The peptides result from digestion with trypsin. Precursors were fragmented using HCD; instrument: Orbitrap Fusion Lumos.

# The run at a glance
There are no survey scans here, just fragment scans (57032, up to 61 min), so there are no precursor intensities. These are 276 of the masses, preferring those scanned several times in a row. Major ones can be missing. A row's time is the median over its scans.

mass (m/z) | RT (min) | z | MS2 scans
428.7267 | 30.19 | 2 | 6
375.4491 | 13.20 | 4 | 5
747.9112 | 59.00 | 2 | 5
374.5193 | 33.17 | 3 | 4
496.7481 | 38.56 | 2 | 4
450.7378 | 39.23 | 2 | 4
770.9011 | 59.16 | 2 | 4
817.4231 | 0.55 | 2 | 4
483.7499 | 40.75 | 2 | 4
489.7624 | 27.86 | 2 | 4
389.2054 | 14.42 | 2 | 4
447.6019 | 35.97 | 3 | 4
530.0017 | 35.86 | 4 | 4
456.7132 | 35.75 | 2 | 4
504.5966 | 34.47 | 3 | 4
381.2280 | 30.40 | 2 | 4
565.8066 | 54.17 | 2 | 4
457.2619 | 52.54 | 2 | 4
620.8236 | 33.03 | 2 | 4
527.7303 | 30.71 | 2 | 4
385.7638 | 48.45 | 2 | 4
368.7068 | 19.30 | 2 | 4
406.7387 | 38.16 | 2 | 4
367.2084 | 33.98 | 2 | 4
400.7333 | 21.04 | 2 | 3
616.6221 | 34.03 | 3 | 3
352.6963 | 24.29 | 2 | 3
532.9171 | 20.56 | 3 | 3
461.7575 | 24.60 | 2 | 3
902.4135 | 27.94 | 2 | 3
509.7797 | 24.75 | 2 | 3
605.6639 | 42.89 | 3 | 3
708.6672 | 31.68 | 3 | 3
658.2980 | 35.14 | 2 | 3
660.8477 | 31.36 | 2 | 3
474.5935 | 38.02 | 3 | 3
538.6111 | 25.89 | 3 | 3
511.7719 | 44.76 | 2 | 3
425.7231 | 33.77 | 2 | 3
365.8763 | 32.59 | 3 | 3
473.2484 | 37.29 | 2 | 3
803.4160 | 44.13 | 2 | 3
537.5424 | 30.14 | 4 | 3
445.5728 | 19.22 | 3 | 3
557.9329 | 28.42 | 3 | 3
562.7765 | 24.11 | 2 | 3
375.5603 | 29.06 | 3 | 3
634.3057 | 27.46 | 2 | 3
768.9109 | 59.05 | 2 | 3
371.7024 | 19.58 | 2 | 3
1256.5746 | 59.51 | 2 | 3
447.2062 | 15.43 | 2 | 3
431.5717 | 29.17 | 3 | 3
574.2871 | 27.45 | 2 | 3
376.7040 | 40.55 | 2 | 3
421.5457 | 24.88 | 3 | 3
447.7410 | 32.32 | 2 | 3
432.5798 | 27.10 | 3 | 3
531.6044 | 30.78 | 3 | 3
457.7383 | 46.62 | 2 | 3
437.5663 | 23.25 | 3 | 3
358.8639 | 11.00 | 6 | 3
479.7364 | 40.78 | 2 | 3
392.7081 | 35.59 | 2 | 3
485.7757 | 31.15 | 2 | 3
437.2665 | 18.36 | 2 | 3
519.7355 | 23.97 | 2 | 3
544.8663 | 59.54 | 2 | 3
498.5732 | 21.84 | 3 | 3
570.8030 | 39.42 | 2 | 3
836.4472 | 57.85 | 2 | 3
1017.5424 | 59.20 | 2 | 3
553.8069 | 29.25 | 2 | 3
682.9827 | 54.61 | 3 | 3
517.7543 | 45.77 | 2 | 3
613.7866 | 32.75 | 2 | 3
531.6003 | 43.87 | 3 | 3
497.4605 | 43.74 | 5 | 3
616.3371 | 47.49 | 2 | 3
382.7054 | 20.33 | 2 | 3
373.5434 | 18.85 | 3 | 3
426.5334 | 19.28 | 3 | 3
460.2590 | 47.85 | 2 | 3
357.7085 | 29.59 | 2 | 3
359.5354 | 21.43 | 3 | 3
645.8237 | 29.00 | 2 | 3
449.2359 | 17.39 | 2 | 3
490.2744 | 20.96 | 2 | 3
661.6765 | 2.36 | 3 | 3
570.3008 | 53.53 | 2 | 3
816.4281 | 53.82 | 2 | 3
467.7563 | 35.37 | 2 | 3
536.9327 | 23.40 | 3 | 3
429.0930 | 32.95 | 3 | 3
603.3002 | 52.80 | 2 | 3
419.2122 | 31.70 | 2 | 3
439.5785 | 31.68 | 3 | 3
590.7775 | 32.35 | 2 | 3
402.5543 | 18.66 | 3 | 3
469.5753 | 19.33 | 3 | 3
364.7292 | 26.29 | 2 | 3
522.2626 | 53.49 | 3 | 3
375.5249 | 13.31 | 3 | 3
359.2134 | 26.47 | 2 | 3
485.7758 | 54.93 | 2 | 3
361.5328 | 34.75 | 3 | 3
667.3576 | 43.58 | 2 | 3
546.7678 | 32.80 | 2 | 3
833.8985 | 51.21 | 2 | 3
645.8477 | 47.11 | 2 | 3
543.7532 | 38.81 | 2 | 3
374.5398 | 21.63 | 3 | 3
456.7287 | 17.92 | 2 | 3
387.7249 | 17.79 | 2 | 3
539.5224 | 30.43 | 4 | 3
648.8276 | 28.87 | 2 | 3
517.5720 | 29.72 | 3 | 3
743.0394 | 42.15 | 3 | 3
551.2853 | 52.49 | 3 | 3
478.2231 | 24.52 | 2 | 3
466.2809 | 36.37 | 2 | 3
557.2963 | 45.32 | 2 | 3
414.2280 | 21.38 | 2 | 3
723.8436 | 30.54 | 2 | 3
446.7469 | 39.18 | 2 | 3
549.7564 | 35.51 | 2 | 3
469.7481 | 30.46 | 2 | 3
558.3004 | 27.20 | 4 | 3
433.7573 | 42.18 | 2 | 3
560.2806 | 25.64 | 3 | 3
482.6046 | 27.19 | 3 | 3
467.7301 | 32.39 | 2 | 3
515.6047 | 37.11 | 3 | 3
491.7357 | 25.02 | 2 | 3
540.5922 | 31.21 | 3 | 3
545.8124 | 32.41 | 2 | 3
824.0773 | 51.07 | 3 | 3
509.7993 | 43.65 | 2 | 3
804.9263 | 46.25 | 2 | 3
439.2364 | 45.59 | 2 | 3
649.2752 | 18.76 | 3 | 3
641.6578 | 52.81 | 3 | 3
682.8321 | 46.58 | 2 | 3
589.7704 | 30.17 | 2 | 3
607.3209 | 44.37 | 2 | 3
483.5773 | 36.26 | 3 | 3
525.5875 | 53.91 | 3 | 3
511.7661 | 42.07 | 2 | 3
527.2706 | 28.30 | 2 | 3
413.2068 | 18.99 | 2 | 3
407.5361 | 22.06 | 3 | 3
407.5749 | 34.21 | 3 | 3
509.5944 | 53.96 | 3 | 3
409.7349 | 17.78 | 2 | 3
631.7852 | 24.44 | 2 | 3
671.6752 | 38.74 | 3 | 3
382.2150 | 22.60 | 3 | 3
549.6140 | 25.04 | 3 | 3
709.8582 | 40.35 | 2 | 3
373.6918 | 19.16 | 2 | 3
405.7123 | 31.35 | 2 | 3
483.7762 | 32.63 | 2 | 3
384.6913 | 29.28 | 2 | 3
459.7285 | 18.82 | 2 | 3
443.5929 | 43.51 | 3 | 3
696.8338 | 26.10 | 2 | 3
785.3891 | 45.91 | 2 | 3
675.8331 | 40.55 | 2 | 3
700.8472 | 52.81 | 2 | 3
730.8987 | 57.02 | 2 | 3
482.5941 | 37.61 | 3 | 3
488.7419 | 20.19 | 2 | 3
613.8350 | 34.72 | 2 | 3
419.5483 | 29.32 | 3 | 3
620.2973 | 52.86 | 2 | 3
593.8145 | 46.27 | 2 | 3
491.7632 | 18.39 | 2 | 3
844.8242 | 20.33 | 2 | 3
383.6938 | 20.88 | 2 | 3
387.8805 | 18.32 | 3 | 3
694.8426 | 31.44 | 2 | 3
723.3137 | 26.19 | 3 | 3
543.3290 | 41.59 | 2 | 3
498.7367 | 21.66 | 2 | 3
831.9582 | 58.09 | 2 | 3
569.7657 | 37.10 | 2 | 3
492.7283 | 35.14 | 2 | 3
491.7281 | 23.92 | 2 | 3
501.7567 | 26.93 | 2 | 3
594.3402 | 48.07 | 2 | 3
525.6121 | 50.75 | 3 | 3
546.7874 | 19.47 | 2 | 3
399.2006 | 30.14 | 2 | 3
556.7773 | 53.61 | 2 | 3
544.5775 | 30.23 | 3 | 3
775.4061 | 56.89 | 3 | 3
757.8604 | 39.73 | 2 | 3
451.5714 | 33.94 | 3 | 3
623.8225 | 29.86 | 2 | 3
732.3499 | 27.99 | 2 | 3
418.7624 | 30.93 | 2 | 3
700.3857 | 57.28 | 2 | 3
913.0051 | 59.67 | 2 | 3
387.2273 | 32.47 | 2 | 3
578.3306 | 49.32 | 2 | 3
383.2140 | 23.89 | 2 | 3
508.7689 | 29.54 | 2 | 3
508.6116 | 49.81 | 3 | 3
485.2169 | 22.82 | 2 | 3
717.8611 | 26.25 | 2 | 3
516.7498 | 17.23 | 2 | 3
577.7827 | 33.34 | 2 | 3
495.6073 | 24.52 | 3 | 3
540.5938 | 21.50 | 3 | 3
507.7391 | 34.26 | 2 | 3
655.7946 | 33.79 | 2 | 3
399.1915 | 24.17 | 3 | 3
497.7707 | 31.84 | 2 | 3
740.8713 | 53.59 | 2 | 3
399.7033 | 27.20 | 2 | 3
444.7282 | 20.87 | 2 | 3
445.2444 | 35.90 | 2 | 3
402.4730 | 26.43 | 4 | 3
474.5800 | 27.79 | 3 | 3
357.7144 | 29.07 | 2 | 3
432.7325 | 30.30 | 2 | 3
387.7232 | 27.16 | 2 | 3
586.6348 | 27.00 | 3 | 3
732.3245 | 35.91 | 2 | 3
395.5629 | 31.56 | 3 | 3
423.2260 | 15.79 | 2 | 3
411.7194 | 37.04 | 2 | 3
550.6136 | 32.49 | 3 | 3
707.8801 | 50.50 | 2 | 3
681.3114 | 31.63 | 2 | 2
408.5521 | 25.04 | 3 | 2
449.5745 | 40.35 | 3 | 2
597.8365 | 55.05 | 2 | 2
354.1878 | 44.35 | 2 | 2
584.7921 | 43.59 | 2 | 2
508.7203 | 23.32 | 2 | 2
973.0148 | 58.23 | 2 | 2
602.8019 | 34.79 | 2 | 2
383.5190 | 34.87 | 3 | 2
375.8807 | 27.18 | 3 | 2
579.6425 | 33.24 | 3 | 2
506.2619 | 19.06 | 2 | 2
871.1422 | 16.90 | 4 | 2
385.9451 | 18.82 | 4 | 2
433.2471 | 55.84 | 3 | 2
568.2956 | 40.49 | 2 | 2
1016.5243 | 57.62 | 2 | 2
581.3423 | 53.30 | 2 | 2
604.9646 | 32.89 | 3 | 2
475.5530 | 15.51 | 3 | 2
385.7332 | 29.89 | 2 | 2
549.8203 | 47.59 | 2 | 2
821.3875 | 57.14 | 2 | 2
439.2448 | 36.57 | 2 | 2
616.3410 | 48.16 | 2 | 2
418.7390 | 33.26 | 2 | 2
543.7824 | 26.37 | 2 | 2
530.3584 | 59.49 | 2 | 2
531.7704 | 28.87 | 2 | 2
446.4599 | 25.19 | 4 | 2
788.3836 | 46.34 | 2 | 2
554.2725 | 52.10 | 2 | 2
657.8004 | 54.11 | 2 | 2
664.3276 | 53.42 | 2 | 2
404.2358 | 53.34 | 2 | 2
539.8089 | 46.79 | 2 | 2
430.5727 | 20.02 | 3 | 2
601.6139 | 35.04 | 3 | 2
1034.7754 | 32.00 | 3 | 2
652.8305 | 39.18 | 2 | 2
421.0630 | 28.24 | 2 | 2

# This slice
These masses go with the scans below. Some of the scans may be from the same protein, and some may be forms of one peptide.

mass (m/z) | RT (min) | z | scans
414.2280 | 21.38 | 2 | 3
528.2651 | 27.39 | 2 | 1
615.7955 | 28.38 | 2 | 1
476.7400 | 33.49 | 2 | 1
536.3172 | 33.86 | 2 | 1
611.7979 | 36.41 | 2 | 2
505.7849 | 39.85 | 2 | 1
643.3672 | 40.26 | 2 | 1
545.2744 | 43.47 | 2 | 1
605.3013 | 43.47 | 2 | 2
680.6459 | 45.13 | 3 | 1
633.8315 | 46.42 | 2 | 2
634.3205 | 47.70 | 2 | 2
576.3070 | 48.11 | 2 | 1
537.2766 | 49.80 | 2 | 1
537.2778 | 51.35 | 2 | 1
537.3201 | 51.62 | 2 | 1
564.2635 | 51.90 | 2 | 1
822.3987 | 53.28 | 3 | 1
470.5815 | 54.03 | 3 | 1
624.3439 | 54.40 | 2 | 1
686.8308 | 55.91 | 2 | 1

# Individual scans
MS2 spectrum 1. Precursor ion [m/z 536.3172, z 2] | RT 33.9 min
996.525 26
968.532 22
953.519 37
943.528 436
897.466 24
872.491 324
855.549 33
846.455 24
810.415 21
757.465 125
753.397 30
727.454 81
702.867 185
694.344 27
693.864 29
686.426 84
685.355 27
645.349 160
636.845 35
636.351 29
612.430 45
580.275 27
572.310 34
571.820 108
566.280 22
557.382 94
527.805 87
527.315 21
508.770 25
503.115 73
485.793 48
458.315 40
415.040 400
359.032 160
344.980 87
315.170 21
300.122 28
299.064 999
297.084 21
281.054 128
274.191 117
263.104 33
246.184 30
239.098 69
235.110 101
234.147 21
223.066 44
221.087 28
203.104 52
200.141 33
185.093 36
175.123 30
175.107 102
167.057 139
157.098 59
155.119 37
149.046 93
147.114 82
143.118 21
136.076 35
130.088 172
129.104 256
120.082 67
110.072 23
Best hit: KADAEVAVLR
Confidence in the match: 99%
Fragment annotation: y1 = 175.123 | b2 = 200.141 | b3 = 315.170 | y4 = 458.315 | precursor-18^2 = 527.315 | precursor-17^2 = 527.805 | y5 = 557.382 | b7 = 685.355 | y6 = 686.426 | y7 = 757.465 | y8 = 872.491 | y9 = 943.528

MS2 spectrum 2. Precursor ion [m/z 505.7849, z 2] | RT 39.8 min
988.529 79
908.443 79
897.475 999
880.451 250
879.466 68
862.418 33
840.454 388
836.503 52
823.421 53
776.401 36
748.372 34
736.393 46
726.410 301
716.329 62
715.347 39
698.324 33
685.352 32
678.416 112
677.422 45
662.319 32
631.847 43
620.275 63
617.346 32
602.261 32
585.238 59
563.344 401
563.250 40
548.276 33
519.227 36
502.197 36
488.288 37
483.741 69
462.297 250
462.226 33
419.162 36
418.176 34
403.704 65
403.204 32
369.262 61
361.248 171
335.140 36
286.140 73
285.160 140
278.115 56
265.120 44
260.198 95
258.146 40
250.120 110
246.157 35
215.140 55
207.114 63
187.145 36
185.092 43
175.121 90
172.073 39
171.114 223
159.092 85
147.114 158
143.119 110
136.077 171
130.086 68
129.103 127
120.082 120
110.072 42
Best hit: LGNYTTTIK
Confidence in the match: 99%
Fragment annotation: y1-18 = 129.103 | y1-17 = 130.086 | Y immonium = 136.077 | a2 = 143.119 | y1 = 147.114 | b2 = 171.114 | int GN = 172.073 | int TI-28 = 187.145 | int TI = 215.140 | int NY-28 = 250.120 | y2 = 260.198 | int YT = 265.120 | int NY = 278.115 | b3 = 285.160 | int GNY = 335.140 | y3 = 361.248 | y4 = 462.297 | y5 = 563.344 | y6 = 726.410 | y7-17 = 823.421 | y7 = 840.454 | y8-18 = 879.466 | y8-17 = 880.451 | y8 = 897.475

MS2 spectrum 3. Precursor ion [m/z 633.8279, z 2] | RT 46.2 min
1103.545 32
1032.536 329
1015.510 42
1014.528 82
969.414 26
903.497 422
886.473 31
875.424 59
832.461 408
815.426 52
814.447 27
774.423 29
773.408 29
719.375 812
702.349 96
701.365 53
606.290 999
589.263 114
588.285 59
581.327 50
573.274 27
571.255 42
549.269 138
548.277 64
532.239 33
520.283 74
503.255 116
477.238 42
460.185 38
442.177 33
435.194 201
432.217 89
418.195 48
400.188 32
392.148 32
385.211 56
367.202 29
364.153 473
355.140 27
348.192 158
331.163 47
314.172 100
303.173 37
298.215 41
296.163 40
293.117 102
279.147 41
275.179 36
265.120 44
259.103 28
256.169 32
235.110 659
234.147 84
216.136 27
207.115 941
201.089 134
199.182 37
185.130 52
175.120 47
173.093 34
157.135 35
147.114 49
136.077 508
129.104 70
Best hit: AYEALLGNSNSK
Confidence in the match: 99%
Fragment annotation: y1-18 = 129.104 | Y immonium = 136.077 | y1 = 147.114 | int AL-28 = 157.135 | int EA-28 = 173.093 | int AL = 185.130 | int EA = 201.089 | a2 = 207.115 | y2-18 = 216.136 | y2 = 234.147 | b2 = 235.110 | int YE-28 = 265.120 | int YE = 293.117 | int EAL-18 = 296.163 | int ALL = 298.215 | int EAL = 314.172 | y3-17 = 331.163 | y3 = 348.192 | b3 = 364.153 | y4-17 = 418.195 | b4 = 435.194 | int YEAL = 477.238 | a5 = 520.283 | y5-17 = 532.239 | b5 = 548.277 | y5 = 549.269 | y6-18 = 588.285 | y6-17 = 589.263 | y6 = 606.290 | y7-18 = 701.365 | y7-17 = 702.349 | y7 = 719.375 | y8-18 = 814.447 | y8-17 = 815.426 | y8 = 832.461 | y9-17 = 886.473 | y9 = 903.497 | y10-18 = 1014.528 | y10-17 = 1015.510 | y10 = 1032.536

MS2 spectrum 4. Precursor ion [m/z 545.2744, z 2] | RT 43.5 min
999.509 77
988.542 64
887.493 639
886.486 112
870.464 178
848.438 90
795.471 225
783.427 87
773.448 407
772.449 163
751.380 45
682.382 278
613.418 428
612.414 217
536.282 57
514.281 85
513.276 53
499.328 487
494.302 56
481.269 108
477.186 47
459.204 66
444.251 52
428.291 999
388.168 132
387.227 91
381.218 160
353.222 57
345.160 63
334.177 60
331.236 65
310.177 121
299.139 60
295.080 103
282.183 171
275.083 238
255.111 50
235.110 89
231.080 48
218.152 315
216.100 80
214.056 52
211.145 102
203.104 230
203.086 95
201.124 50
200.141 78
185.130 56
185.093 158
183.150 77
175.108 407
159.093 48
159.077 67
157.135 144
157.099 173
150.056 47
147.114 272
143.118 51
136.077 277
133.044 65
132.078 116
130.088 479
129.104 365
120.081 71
Best hit: M[Oxidation]M[Oxidation]LSTIAYK
Confidence in the match: 99%
Fragment annotation: y1-18 = 129.104 | y1-17 = 130.088 | Y immonium = 136.077 | y1 = 147.114 | b2-64 = 231.080 | b2 = 295.080 | y2 = 310.177 | y3 = 381.218 | b4-18 = 477.186 | y4 = 494.302 | precursor-64^2 = 513.276 | y6 = 682.382 | y7 = 795.471

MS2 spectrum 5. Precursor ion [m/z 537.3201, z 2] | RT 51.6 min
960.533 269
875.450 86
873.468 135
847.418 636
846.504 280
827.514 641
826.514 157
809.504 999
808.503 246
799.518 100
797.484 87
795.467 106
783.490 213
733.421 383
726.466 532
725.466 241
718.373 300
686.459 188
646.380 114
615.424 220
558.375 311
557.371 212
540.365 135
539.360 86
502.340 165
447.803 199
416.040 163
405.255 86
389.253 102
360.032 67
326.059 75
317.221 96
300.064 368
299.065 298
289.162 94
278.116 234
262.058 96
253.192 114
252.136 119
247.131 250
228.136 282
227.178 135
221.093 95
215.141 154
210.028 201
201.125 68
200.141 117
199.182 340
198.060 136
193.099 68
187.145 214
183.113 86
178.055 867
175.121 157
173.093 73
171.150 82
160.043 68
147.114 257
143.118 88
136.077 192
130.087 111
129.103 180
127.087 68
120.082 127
Best hit: INISGTEIVK
Confidence in the match: 90%
Fragment annotation: y1-18 = 129.103 | y1-17 = 130.087 | y1 = 147.114 | a2 = 200.141 | b2 = 228.136 | y6 = 646.380 | y7 = 733.421 | y8 = 846.504 | y9 = 960.533
Probably co-isolated: GSDQAIITLR [z=2] - y1 = 175.121 | y3 = 389.253 | y4 = 502.340 | y5 = 615.424 | y6 = 686.459

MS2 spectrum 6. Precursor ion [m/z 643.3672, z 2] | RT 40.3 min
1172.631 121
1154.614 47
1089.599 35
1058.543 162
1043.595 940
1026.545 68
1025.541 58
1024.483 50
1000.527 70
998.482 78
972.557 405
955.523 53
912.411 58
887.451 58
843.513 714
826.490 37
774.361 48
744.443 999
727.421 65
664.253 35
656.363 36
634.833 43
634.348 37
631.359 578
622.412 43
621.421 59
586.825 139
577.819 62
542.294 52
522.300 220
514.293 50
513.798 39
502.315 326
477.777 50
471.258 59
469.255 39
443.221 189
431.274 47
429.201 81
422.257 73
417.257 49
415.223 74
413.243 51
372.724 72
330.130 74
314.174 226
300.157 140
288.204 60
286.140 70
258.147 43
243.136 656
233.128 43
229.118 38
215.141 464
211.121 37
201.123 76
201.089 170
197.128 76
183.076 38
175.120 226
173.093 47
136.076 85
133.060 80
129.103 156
Best hit: LEAEVLEAQKR
Confidence in the match: 99%
Fragment annotation: int EA-28 = 173.093 | y1 = 175.120 | int EA-18 = 183.076 | int EA = 201.089 | a2 = 215.141 | b2 = 243.136 | int AEV = 300.157 | b3 = 314.174 | int EAE = 330.130 | y6^2 = 372.724 | int AEVL = 413.243 | a4 = 415.223 | y7^2 = 422.257 | int EAEV = 429.201 | y3 = 431.274 | b4 = 443.221 | y8-18^2 = 477.777 | y4 = 502.315 | y9^2 = 522.300 | y10-18^2 = 577.819 | y10^2 = 586.825 | y5 = 631.359 | y6-17 = 727.421 | y6 = 744.443 | y7-17 = 826.490 | y7 = 843.513 | y8-17 = 955.523 | y8 = 972.557 | y9 = 1043.595 | y10 = 1172.631

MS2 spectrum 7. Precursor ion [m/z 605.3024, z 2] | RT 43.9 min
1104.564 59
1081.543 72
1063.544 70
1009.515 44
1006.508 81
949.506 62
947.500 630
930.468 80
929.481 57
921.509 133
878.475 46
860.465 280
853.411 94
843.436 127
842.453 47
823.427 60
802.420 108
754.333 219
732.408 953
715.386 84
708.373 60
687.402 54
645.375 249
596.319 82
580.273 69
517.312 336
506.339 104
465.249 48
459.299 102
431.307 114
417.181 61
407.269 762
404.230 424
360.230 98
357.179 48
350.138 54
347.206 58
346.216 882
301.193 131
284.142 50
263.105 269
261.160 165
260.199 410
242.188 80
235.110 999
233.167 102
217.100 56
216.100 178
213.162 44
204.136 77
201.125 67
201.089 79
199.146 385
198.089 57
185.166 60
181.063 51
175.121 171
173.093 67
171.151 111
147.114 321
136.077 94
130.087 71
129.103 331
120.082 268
Best hit: DFSQSQLGTAR
Confidence in the match: 99%
Fragment annotation: F immonium = 120.082 | int TA = 173.093 | y1 = 175.121 | int SQ-18 = 198.089 | int SQ = 216.100 | a2 = 235.110 | b2 = 263.105 | y3 = 347.206 | b3 = 350.138 | y4 = 404.230 | y9-18^2 = 465.249 | y5 = 517.312 | y6 = 645.375 | y7-17 = 715.386 | y7 = 732.408 | y8-18 = 842.453 | y8-17 = 843.436 | y8 = 860.465 | y9-18 = 929.481 | y9-17 = 930.468 | y9 = 947.500

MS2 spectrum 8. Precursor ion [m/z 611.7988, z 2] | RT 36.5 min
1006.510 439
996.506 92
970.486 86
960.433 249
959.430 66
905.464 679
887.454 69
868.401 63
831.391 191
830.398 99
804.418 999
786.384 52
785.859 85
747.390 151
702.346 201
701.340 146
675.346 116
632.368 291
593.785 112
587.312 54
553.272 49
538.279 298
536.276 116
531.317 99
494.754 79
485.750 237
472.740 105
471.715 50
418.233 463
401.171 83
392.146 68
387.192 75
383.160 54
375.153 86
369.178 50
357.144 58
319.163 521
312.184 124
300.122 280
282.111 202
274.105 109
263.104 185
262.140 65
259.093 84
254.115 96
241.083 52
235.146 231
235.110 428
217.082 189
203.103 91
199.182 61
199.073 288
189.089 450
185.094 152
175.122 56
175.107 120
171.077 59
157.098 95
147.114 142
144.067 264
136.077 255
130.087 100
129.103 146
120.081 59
Best hit: DTTTGDTIVGDK
Confidence in the match: 99%
Fragment annotation: y1-18 = 129.103 | y1-17 = 130.087 | y1 = 147.114 | int VG = 157.098 | int TT-18 = 185.094 | a2 = 189.089 | b2-18 = 199.073 | int TT = 203.103 | b2 = 217.082 | y2 = 262.140 | int TGD = 274.105 | b3-18 = 300.122 | y3 = 319.163 | int TTGD = 375.153 | int GDTI = 387.192 | b4-18 = 401.171 | y4 = 418.233 | y10-18^2 = 494.754 | y5 = 531.317 | y6 = 632.368 | y7 = 747.390 | y8 = 804.418 | y9-18 = 887.454 | y9 = 905.464 | y10 = 1006.510
Probably co-isolated: DFEEYPEHR [z=2] - b2 = 263.104 | b3 = 392.146 | y4 = 538.279 | y5 = 701.340 | y7 = 959.430

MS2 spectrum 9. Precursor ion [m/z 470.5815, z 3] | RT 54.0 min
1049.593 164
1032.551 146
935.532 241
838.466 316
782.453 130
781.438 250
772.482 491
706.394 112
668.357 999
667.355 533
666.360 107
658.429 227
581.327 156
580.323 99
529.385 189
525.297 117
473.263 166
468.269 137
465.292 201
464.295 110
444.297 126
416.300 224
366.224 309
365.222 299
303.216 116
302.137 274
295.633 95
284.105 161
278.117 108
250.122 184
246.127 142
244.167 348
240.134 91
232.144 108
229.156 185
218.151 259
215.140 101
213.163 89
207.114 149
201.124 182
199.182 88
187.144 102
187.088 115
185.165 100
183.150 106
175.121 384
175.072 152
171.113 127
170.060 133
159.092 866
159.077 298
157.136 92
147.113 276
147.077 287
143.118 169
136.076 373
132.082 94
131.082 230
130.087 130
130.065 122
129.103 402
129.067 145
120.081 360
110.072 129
Best hit: SSWNYNEILKR
Confidence in the match: 99%
Fragment annotation: Y immonium = 136.076 | a2 = 147.077 | W immonium = 159.092 | b2 = 175.072 | y1 = 175.121 | y2 = 303.216 | y3 = 416.300 | y7^2 = 468.269 | y8^2 = 525.297 | y4 = 529.385 | y5 = 658.429 | y6 = 772.482 | y7 = 935.532 | y8-17 = 1032.551 | y8 = 1049.593

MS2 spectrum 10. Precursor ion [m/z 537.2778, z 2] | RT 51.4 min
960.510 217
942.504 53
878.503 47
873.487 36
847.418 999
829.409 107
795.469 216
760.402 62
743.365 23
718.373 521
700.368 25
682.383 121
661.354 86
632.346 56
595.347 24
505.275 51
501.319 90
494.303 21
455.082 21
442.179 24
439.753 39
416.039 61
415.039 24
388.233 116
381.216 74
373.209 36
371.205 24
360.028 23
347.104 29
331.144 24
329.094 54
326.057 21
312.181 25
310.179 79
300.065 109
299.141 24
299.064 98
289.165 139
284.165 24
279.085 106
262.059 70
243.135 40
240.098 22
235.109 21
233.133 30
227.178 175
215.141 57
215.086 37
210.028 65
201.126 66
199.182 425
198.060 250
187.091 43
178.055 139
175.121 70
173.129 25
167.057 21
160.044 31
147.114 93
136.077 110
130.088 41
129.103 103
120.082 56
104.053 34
Compared with scan 4, this peptide measures about 15.99 Da lighter. Recurring here: scan 4's y1, y2, y3, y4, y6 and y7. Shifted by that mass: that scan's b2 to 279.085.
Best hit: MM[Oxidation]LSTIAYK
Confidence in the match: 90%
Competing matches: M[Oxidation]MLSTIAYK (5%)
These differ only in where the modification sits.
Fragment annotation (top candidate): M immonium = 104.053 | y1-18 = 129.103 | y1-17 = 130.088 | Y immonium = 136.077 | y1 = 147.114 | b2-64 = 215.086 | b2 = 279.085 | y2 = 310.179 | y3 = 381.216 | y4 = 494.303 | precursor-64^2 = 505.275 | y5 = 595.347 | y6 = 682.383 | y7 = 795.469 | y8-64 = 878.503 | y8 = 942.504
Probably co-isolated: LLEGC[Carbamidomethyl]LVGGR [z=2] - y1 = 175.121 | b2 = 227.178 | y3 = 289.165 | y4 = 388.233 | y5 = 501.319 | y6 = 661.354 | y7 = 718.373 | y8 = 847.418

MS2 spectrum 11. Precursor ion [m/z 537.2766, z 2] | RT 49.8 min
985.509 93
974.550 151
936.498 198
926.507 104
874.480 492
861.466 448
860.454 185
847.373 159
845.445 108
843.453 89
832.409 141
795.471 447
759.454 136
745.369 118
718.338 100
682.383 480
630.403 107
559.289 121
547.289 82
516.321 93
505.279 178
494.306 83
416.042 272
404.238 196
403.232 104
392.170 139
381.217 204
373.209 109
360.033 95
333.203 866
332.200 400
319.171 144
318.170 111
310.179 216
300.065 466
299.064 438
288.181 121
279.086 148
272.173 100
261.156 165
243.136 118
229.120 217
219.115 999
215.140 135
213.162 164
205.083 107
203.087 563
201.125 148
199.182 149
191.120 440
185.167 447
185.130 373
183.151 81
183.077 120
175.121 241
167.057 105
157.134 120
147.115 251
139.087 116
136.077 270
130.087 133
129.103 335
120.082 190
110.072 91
Same precursor as scan 10, but 2 min earlier. A modification may sit on another residue here, which would move the fragments between the two sites. Recurring here: scan 10's b2, y1, y2, y3, y4, y6 and y7.
Best hit: M[Oxidation]MLSTIAYK
Confidence in the match: 90%
Competing matches: MM[Oxidation]LSTIAYK (10%)
These differ only in where the modification sits.
Fragment annotation (top candidate): y1-18 = 129.103 | y1-17 = 130.087 | Y immonium = 136.077 | y1 = 147.115 | b2 = 279.086 | y2 = 310.179 | y3 = 381.217 | b3 = 392.170 | y4 = 494.306 | precursor-64^2 = 505.279 | y6 = 682.383 | y7 = 795.471 | y8 = 926.507

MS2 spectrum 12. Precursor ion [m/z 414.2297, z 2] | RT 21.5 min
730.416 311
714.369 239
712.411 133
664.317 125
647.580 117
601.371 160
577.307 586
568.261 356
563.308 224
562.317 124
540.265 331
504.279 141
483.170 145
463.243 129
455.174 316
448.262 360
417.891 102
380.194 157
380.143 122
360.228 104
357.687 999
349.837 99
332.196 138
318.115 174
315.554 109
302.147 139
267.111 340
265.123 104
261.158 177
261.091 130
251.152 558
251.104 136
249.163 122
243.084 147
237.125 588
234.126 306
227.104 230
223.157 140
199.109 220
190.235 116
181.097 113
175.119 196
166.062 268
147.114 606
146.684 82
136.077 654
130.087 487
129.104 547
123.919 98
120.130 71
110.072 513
Best hit: LHEMGIK
Confidence in the match: 98%
Fragment annotation: H immonium = 110.072 | y1-18 = 129.104 | y1-17 = 130.087 | y1 = 147.114 | a2 = 223.157 | b2 = 251.152 | int EMG = 318.115 | y6^2 = 357.687 | b3 = 380.194 | y4 = 448.262 | int HEMG = 455.174 | a5 = 540.265 | b5 = 568.261 | y5 = 577.307 | y6 = 714.369

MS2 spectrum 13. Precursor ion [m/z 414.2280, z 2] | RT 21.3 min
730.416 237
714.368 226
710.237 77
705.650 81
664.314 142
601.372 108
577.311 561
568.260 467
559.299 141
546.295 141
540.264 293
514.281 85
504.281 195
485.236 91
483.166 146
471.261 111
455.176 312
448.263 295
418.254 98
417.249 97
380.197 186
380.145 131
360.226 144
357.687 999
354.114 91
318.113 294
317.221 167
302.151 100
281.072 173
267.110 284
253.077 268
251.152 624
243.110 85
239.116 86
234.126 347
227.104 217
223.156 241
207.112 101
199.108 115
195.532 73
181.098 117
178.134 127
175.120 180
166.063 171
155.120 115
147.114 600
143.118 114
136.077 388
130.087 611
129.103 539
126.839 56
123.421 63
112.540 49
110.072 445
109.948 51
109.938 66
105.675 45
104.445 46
Same precursor as scan 12 and at about the same time. The peaks in common include scan 12's b2, b3, b5, y1, y4, y5, y6 and y6^2.
Best hit: LHEMGIK
Confidence in the match: 99%
Fragment annotation: H immonium = 110.072 | y1-18 = 129.103 | y1-17 = 130.087 | y1 = 147.114 | a2 = 223.156 | int HE-28 = 239.116 | b2 = 251.152 | int HE = 267.110 | y3 = 317.221 | int EMG = 318.113 | y6^2 = 357.687 | b3 = 380.197 | y4 = 448.263 | int HEMG = 455.176 | a5 = 540.264 | y5-18 = 559.299 | b5 = 568.260 | y5 = 577.311 | y6 = 714.368

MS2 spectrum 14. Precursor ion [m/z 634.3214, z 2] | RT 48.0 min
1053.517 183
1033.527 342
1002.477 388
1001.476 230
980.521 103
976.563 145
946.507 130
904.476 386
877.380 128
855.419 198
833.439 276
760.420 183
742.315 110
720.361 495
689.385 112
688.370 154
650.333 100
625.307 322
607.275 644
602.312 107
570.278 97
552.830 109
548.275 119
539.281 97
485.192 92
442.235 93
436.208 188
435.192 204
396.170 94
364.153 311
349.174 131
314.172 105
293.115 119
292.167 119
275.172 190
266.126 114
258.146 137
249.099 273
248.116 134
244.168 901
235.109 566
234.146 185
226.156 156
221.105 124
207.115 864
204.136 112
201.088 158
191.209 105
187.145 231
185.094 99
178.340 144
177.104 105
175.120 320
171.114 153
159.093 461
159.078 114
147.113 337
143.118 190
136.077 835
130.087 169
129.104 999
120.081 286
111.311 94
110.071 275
Against scan 3, the neutral mass is about 0.99 Da heavier. The peaks in common include scan 3's b2, b3, b4, b5, y1 and y2. Shifted by that mass: that scan's y3 to 349.174, y6 to 607.275, y7 to 720.361, y8 to 833.439, y9 to 904.476.
Best hit: AYEALLGNSN[Deamidated]SK
Confidence in the match: 98%
Fragment annotation: y1-18 = 129.104 | y1-17 = 130.087 | Y immonium = 136.077 | int LG-28 = 143.118 | y1 = 147.113 | int LG = 171.114 | int EA = 201.088 | a2 = 207.115 | y2 = 234.146 | b2 = 235.109 | int YE = 293.115 | int EAL = 314.172 | y3 = 349.174 | b3 = 364.153 | b4 = 435.192 | y4 = 436.208 | b5 = 548.275 | y6 = 607.275 | precursor-18^2 = 625.307 | y7 = 720.361 | y8 = 833.439 | y9 = 904.476 | y10 = 1033.527

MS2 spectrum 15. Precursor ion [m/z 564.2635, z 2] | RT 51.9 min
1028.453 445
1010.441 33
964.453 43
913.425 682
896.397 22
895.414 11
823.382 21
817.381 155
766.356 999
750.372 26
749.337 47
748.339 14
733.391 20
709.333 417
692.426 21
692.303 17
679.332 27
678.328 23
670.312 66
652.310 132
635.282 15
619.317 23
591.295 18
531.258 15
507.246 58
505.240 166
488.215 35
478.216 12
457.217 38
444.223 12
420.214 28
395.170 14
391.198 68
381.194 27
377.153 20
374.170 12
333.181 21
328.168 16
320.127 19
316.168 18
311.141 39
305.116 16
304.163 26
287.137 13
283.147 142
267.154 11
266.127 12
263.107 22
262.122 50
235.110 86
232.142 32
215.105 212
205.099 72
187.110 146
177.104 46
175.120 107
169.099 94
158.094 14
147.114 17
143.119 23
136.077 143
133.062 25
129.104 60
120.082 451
Best hit: VDFGGFNSER
Confidence in the match: 99%
Fragment annotation: F immonium = 120.082 | y1-17 = 158.094 | y1 = 175.120 | int FG-28 = 177.104 | a2 = 187.110 | int FG = 205.099 | b2 = 215.105 | int DF-28 = 235.110 | int FN = 262.122 | int DF = 263.107 | y2-17 = 287.137 | y2 = 304.163 | int DFG = 320.127 | y3-17 = 374.170 | y3 = 391.198 | y8^2 = 457.217 | y4-17 = 488.215 | y4 = 505.240 | y5-17 = 635.282 | y5 = 652.310 | y6-17 = 692.303 | y6 = 709.333 | y7-18 = 748.339 | y7 = 766.356 | y8-18 = 895.414 | y8-17 = 896.397 | y8 = 913.425 | y9-18 = 1010.441 | y9 = 1028.453

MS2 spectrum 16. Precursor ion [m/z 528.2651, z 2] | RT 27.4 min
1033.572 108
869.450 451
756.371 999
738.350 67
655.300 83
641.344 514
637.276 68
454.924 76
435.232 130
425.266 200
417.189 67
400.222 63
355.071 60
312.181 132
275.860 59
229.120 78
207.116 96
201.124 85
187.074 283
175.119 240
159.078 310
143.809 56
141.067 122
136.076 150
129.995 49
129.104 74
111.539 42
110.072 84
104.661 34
Best hit: GEIDSEIHR
Confidence in the match: 99%
Fragment annotation: H immonium = 110.072 | a2 = 159.078 | y1 = 175.119 | b2 = 187.074 | int ID-28 = 201.124 | int ID = 229.120 | y2 = 312.181 | y3 = 425.266 | y7^2 = 435.232 | y5 = 641.344 | y6 = 756.371 | y7 = 869.450

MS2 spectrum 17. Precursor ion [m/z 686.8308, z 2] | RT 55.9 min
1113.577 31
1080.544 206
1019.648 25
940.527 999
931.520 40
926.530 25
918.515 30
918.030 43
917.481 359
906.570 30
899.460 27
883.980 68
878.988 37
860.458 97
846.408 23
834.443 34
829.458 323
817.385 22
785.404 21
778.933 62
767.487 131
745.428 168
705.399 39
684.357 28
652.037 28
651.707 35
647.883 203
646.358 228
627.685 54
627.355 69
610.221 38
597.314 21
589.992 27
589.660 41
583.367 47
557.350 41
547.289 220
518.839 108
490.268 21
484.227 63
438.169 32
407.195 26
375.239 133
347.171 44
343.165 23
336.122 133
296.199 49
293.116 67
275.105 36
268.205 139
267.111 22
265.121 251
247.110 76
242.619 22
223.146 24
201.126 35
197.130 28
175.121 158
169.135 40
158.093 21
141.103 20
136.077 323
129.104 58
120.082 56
Best hit: EYYGDVVGDLSR
Confidence in the match: 99%
Fragment annotation: Y immonium = 136.077 | y1-17 = 158.093 | y1 = 175.121 | int LS = 201.126 | a2 = 265.121 | b2-18 = 275.105 | b2 = 293.116 | int YGD = 336.122 | y3 = 375.239 | b3-18 = 438.169 | y4 = 490.268 | y5 = 547.289 | b5-18 = 610.221 | y6 = 646.358 | y7 = 745.428 | y8 = 860.458 | y9-18 = 899.460 | y9 = 917.481 | y10 = 1080.544

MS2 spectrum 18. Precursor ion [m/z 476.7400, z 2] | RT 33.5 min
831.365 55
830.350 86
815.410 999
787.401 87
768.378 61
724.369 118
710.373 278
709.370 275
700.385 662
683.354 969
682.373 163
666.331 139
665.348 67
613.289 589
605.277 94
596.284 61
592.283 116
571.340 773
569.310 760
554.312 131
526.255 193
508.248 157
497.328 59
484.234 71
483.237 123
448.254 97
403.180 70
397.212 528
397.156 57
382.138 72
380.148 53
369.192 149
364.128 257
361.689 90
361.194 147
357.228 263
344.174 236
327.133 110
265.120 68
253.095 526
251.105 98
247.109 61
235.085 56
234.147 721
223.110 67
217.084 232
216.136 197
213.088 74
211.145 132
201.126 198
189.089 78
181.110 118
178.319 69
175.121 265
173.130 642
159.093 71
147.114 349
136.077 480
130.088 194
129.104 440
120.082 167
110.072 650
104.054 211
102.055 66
Best hit: HDEPIWR
Confidence in the match: 99%
Fragment annotation: E immonium = 102.055 | H immonium = 110.072 | W immonium = 159.093 | y1 = 175.121 | b2-18 = 235.085 | b2 = 253.095 | y2-17 = 344.174 | b3-18 = 364.128 | b3 = 382.138 | y4-17 = 554.312 | y4 = 571.340 | b5 = 592.283 | y5-18 = 682.373 | y5-17 = 683.354 | y5 = 700.385 | y6 = 815.410

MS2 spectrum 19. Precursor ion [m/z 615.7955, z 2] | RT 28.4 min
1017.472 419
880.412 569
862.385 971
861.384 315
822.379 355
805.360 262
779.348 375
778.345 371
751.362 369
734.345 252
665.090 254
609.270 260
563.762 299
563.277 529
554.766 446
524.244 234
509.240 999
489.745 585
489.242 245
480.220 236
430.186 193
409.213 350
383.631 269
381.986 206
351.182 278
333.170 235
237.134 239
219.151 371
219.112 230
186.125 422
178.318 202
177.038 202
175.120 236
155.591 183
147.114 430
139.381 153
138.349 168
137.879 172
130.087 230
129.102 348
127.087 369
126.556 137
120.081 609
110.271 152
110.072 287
Best hit: NVHEQVDFDK
Confidence in the match: 99%
Fragment annotation: H immonium = 110.072 | F immonium = 120.081 | y1-18 = 129.102 | y1-17 = 130.087 | y1 = 147.114 | a2 = 186.125 | b3-18 = 333.170 | b3 = 351.182 | y3 = 409.213 | b4 = 480.220 | y8^2 = 509.240 | y4 = 524.244 | y6-17 = 734.345 | y6 = 751.362 | b7-17 = 805.360 | b7 = 822.379 | y7-18 = 862.385 | y7 = 880.412 | y8 = 1017.472

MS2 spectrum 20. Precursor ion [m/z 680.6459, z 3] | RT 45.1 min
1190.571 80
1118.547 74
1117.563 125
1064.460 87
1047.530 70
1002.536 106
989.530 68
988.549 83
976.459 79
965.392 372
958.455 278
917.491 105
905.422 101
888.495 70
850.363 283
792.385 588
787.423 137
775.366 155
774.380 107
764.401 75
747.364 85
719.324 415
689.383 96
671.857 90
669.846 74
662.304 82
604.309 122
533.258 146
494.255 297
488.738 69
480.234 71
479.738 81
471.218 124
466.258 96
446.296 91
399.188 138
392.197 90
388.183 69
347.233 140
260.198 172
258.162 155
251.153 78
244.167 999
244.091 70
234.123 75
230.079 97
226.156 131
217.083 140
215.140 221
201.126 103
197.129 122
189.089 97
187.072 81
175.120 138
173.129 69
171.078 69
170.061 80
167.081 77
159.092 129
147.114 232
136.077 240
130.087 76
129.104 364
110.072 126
Best hit: WVAHPSNPSVDMGESSDPK
Confidence in the match: 99%
Fragment annotation: H immonium = 110.072 | y1-18 = 129.104 | y1-17 = 130.087 | y1 = 147.114 | W immonium = 159.092 | int GE = 187.072 | int ES-28 = 189.089 | int ES = 217.083 | y2-18 = 226.156 | y2 = 244.167 | a2 = 258.162 | b7-17^2 = 388.183 | int PSVD = 399.188 | a4 = 466.258 | b9-18^2 = 479.738 | b9^2 = 488.738 | b4 = 494.255 | y5 = 533.258 | y6 = 662.304 | y7 = 719.324 | b7-18 = 774.380 | b7-17 = 775.366 | b7 = 792.385 | y8 = 850.363 | b9-18 = 958.455 | y9 = 965.392 | b9 = 976.459 | y10 = 1064.460 | b11 = 1190.571

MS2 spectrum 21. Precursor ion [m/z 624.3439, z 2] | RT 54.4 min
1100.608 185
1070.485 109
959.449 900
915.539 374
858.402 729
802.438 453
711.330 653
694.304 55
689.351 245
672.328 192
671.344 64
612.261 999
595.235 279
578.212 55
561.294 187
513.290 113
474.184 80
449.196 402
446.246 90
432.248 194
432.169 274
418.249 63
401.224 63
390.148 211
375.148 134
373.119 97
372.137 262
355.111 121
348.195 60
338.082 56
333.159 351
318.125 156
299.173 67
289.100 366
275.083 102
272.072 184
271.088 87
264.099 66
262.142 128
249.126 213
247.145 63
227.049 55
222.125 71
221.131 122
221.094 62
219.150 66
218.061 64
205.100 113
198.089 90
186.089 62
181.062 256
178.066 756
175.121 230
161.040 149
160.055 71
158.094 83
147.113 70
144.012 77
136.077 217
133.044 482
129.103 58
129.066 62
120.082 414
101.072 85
Best hit: FGQLIQEGIDK
Confidence in the match: 99%
Fragment annotation: Q immonium = 101.072 | F immonium = 120.082 | y1-18 = 129.103 | y1 = 147.113 | b2 = 205.100 | y2 = 262.142 | int GQL = 299.173 | b3 = 333.159 | a4 = 418.249 | y4 = 432.248 | b4 = 446.246 | y9-18^2 = 513.290 | y5 = 561.294 | y6-18 = 671.344 | y6-17 = 672.328 | y6 = 689.351 | y7 = 802.438 | y10 = 1100.608

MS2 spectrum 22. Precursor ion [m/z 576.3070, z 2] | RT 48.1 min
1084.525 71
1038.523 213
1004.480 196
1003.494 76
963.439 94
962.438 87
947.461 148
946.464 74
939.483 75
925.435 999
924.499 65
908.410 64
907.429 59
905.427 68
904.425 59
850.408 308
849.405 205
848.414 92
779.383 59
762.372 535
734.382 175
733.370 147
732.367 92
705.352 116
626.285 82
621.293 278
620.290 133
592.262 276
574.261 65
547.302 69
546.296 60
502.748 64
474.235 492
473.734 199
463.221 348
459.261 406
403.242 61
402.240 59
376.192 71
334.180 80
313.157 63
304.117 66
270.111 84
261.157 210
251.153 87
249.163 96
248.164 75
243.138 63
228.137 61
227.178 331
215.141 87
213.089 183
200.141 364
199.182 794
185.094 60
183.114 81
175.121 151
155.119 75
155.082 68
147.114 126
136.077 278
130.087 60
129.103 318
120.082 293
Best hit: ILYGIESDNK
Confidence in the match: 99%
Fragment annotation: y1-18 = 129.103 | y1-17 = 130.087 | Y immonium = 136.077 | y1 = 147.114 | a2 = 199.182 | int IE-28 = 215.141 | b2 = 227.178 | int IE = 243.138 | y2 = 261.157 | int LYG = 334.180 | y3 = 376.192 | y4 = 463.221 | y5-18 = 574.261 | y5 = 592.262 | y6 = 705.352 | y7 = 762.372 | y8-18 = 907.429 | y8-17 = 908.410 | y8 = 925.435 | y9 = 1038.523

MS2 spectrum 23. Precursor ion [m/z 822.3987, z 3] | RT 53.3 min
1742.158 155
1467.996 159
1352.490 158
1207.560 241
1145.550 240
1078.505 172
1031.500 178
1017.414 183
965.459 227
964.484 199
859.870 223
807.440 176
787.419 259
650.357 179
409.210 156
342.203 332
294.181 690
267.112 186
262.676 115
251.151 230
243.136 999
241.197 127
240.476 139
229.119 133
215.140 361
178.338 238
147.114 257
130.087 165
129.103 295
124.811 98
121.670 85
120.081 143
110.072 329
Best hit: IEVIHEENNELNEN[Deamidated]HLQDFK
Confidence in the match: 70%
Competing matches: IEVIHEENNELN[Deamidated]ENHLQDFK (10%); IEVIHEEN[Deamidated]NELNENHLQDFK (5%); anything else (15%)
Fragment annotation (top candidate): H immonium = 110.072 | F immonium = 120.081 | y1-18 = 129.103 | y1-17 = 130.087 | y1 = 147.114 | a2 = 215.140 | int EV = 229.119 | b2 = 243.136 | int IH = 251.151 | int HE = 267.112 | y2 = 294.181 | b3 = 342.203 | y3 = 409.210 | y5 = 650.357 | y6 = 787.419 | b8 = 964.484 | y8 = 1031.500 | b9 = 1078.505 | y9 = 1145.550 | b10 = 1207.560

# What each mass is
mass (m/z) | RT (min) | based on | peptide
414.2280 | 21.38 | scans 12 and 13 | LHEMGIK
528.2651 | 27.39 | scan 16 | GEIDSEIHR
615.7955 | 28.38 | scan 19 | NVHEQVDFDK
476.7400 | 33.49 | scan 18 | HDEPIWR
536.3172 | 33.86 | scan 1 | KADAEVAVLR
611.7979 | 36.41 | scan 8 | DTTTGDTIVGDK
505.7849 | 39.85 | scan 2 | LGNYTTTIK
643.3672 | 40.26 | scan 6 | LEAEVLEAQKR
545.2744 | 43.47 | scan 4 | M[Oxidation]M[Oxidation]LSTIAYK
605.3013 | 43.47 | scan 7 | DFSQSQLGTAR
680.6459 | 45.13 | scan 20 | WVAHPSNPSVDMGESSDPK
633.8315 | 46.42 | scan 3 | AYEALLGNSNSK
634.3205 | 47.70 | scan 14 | AYEALLGNSN[Deamidated]SK
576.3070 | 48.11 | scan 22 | ILYGIESDNK
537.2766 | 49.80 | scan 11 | M[Oxidation]MLSTIAYK (site uncertain)
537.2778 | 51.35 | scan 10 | MM[Oxidation]LSTIAYK (site uncertain)
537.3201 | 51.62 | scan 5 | INISGTEIVK
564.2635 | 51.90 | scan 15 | VDFGGFNSER
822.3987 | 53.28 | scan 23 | IEVIHEENNELNEN[Deamidated]HLQDFK (uncertain)
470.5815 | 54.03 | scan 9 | SSWNYNEILKR
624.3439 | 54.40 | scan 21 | FGQLIQEGIDK
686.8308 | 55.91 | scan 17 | EYYGDVVGDLSR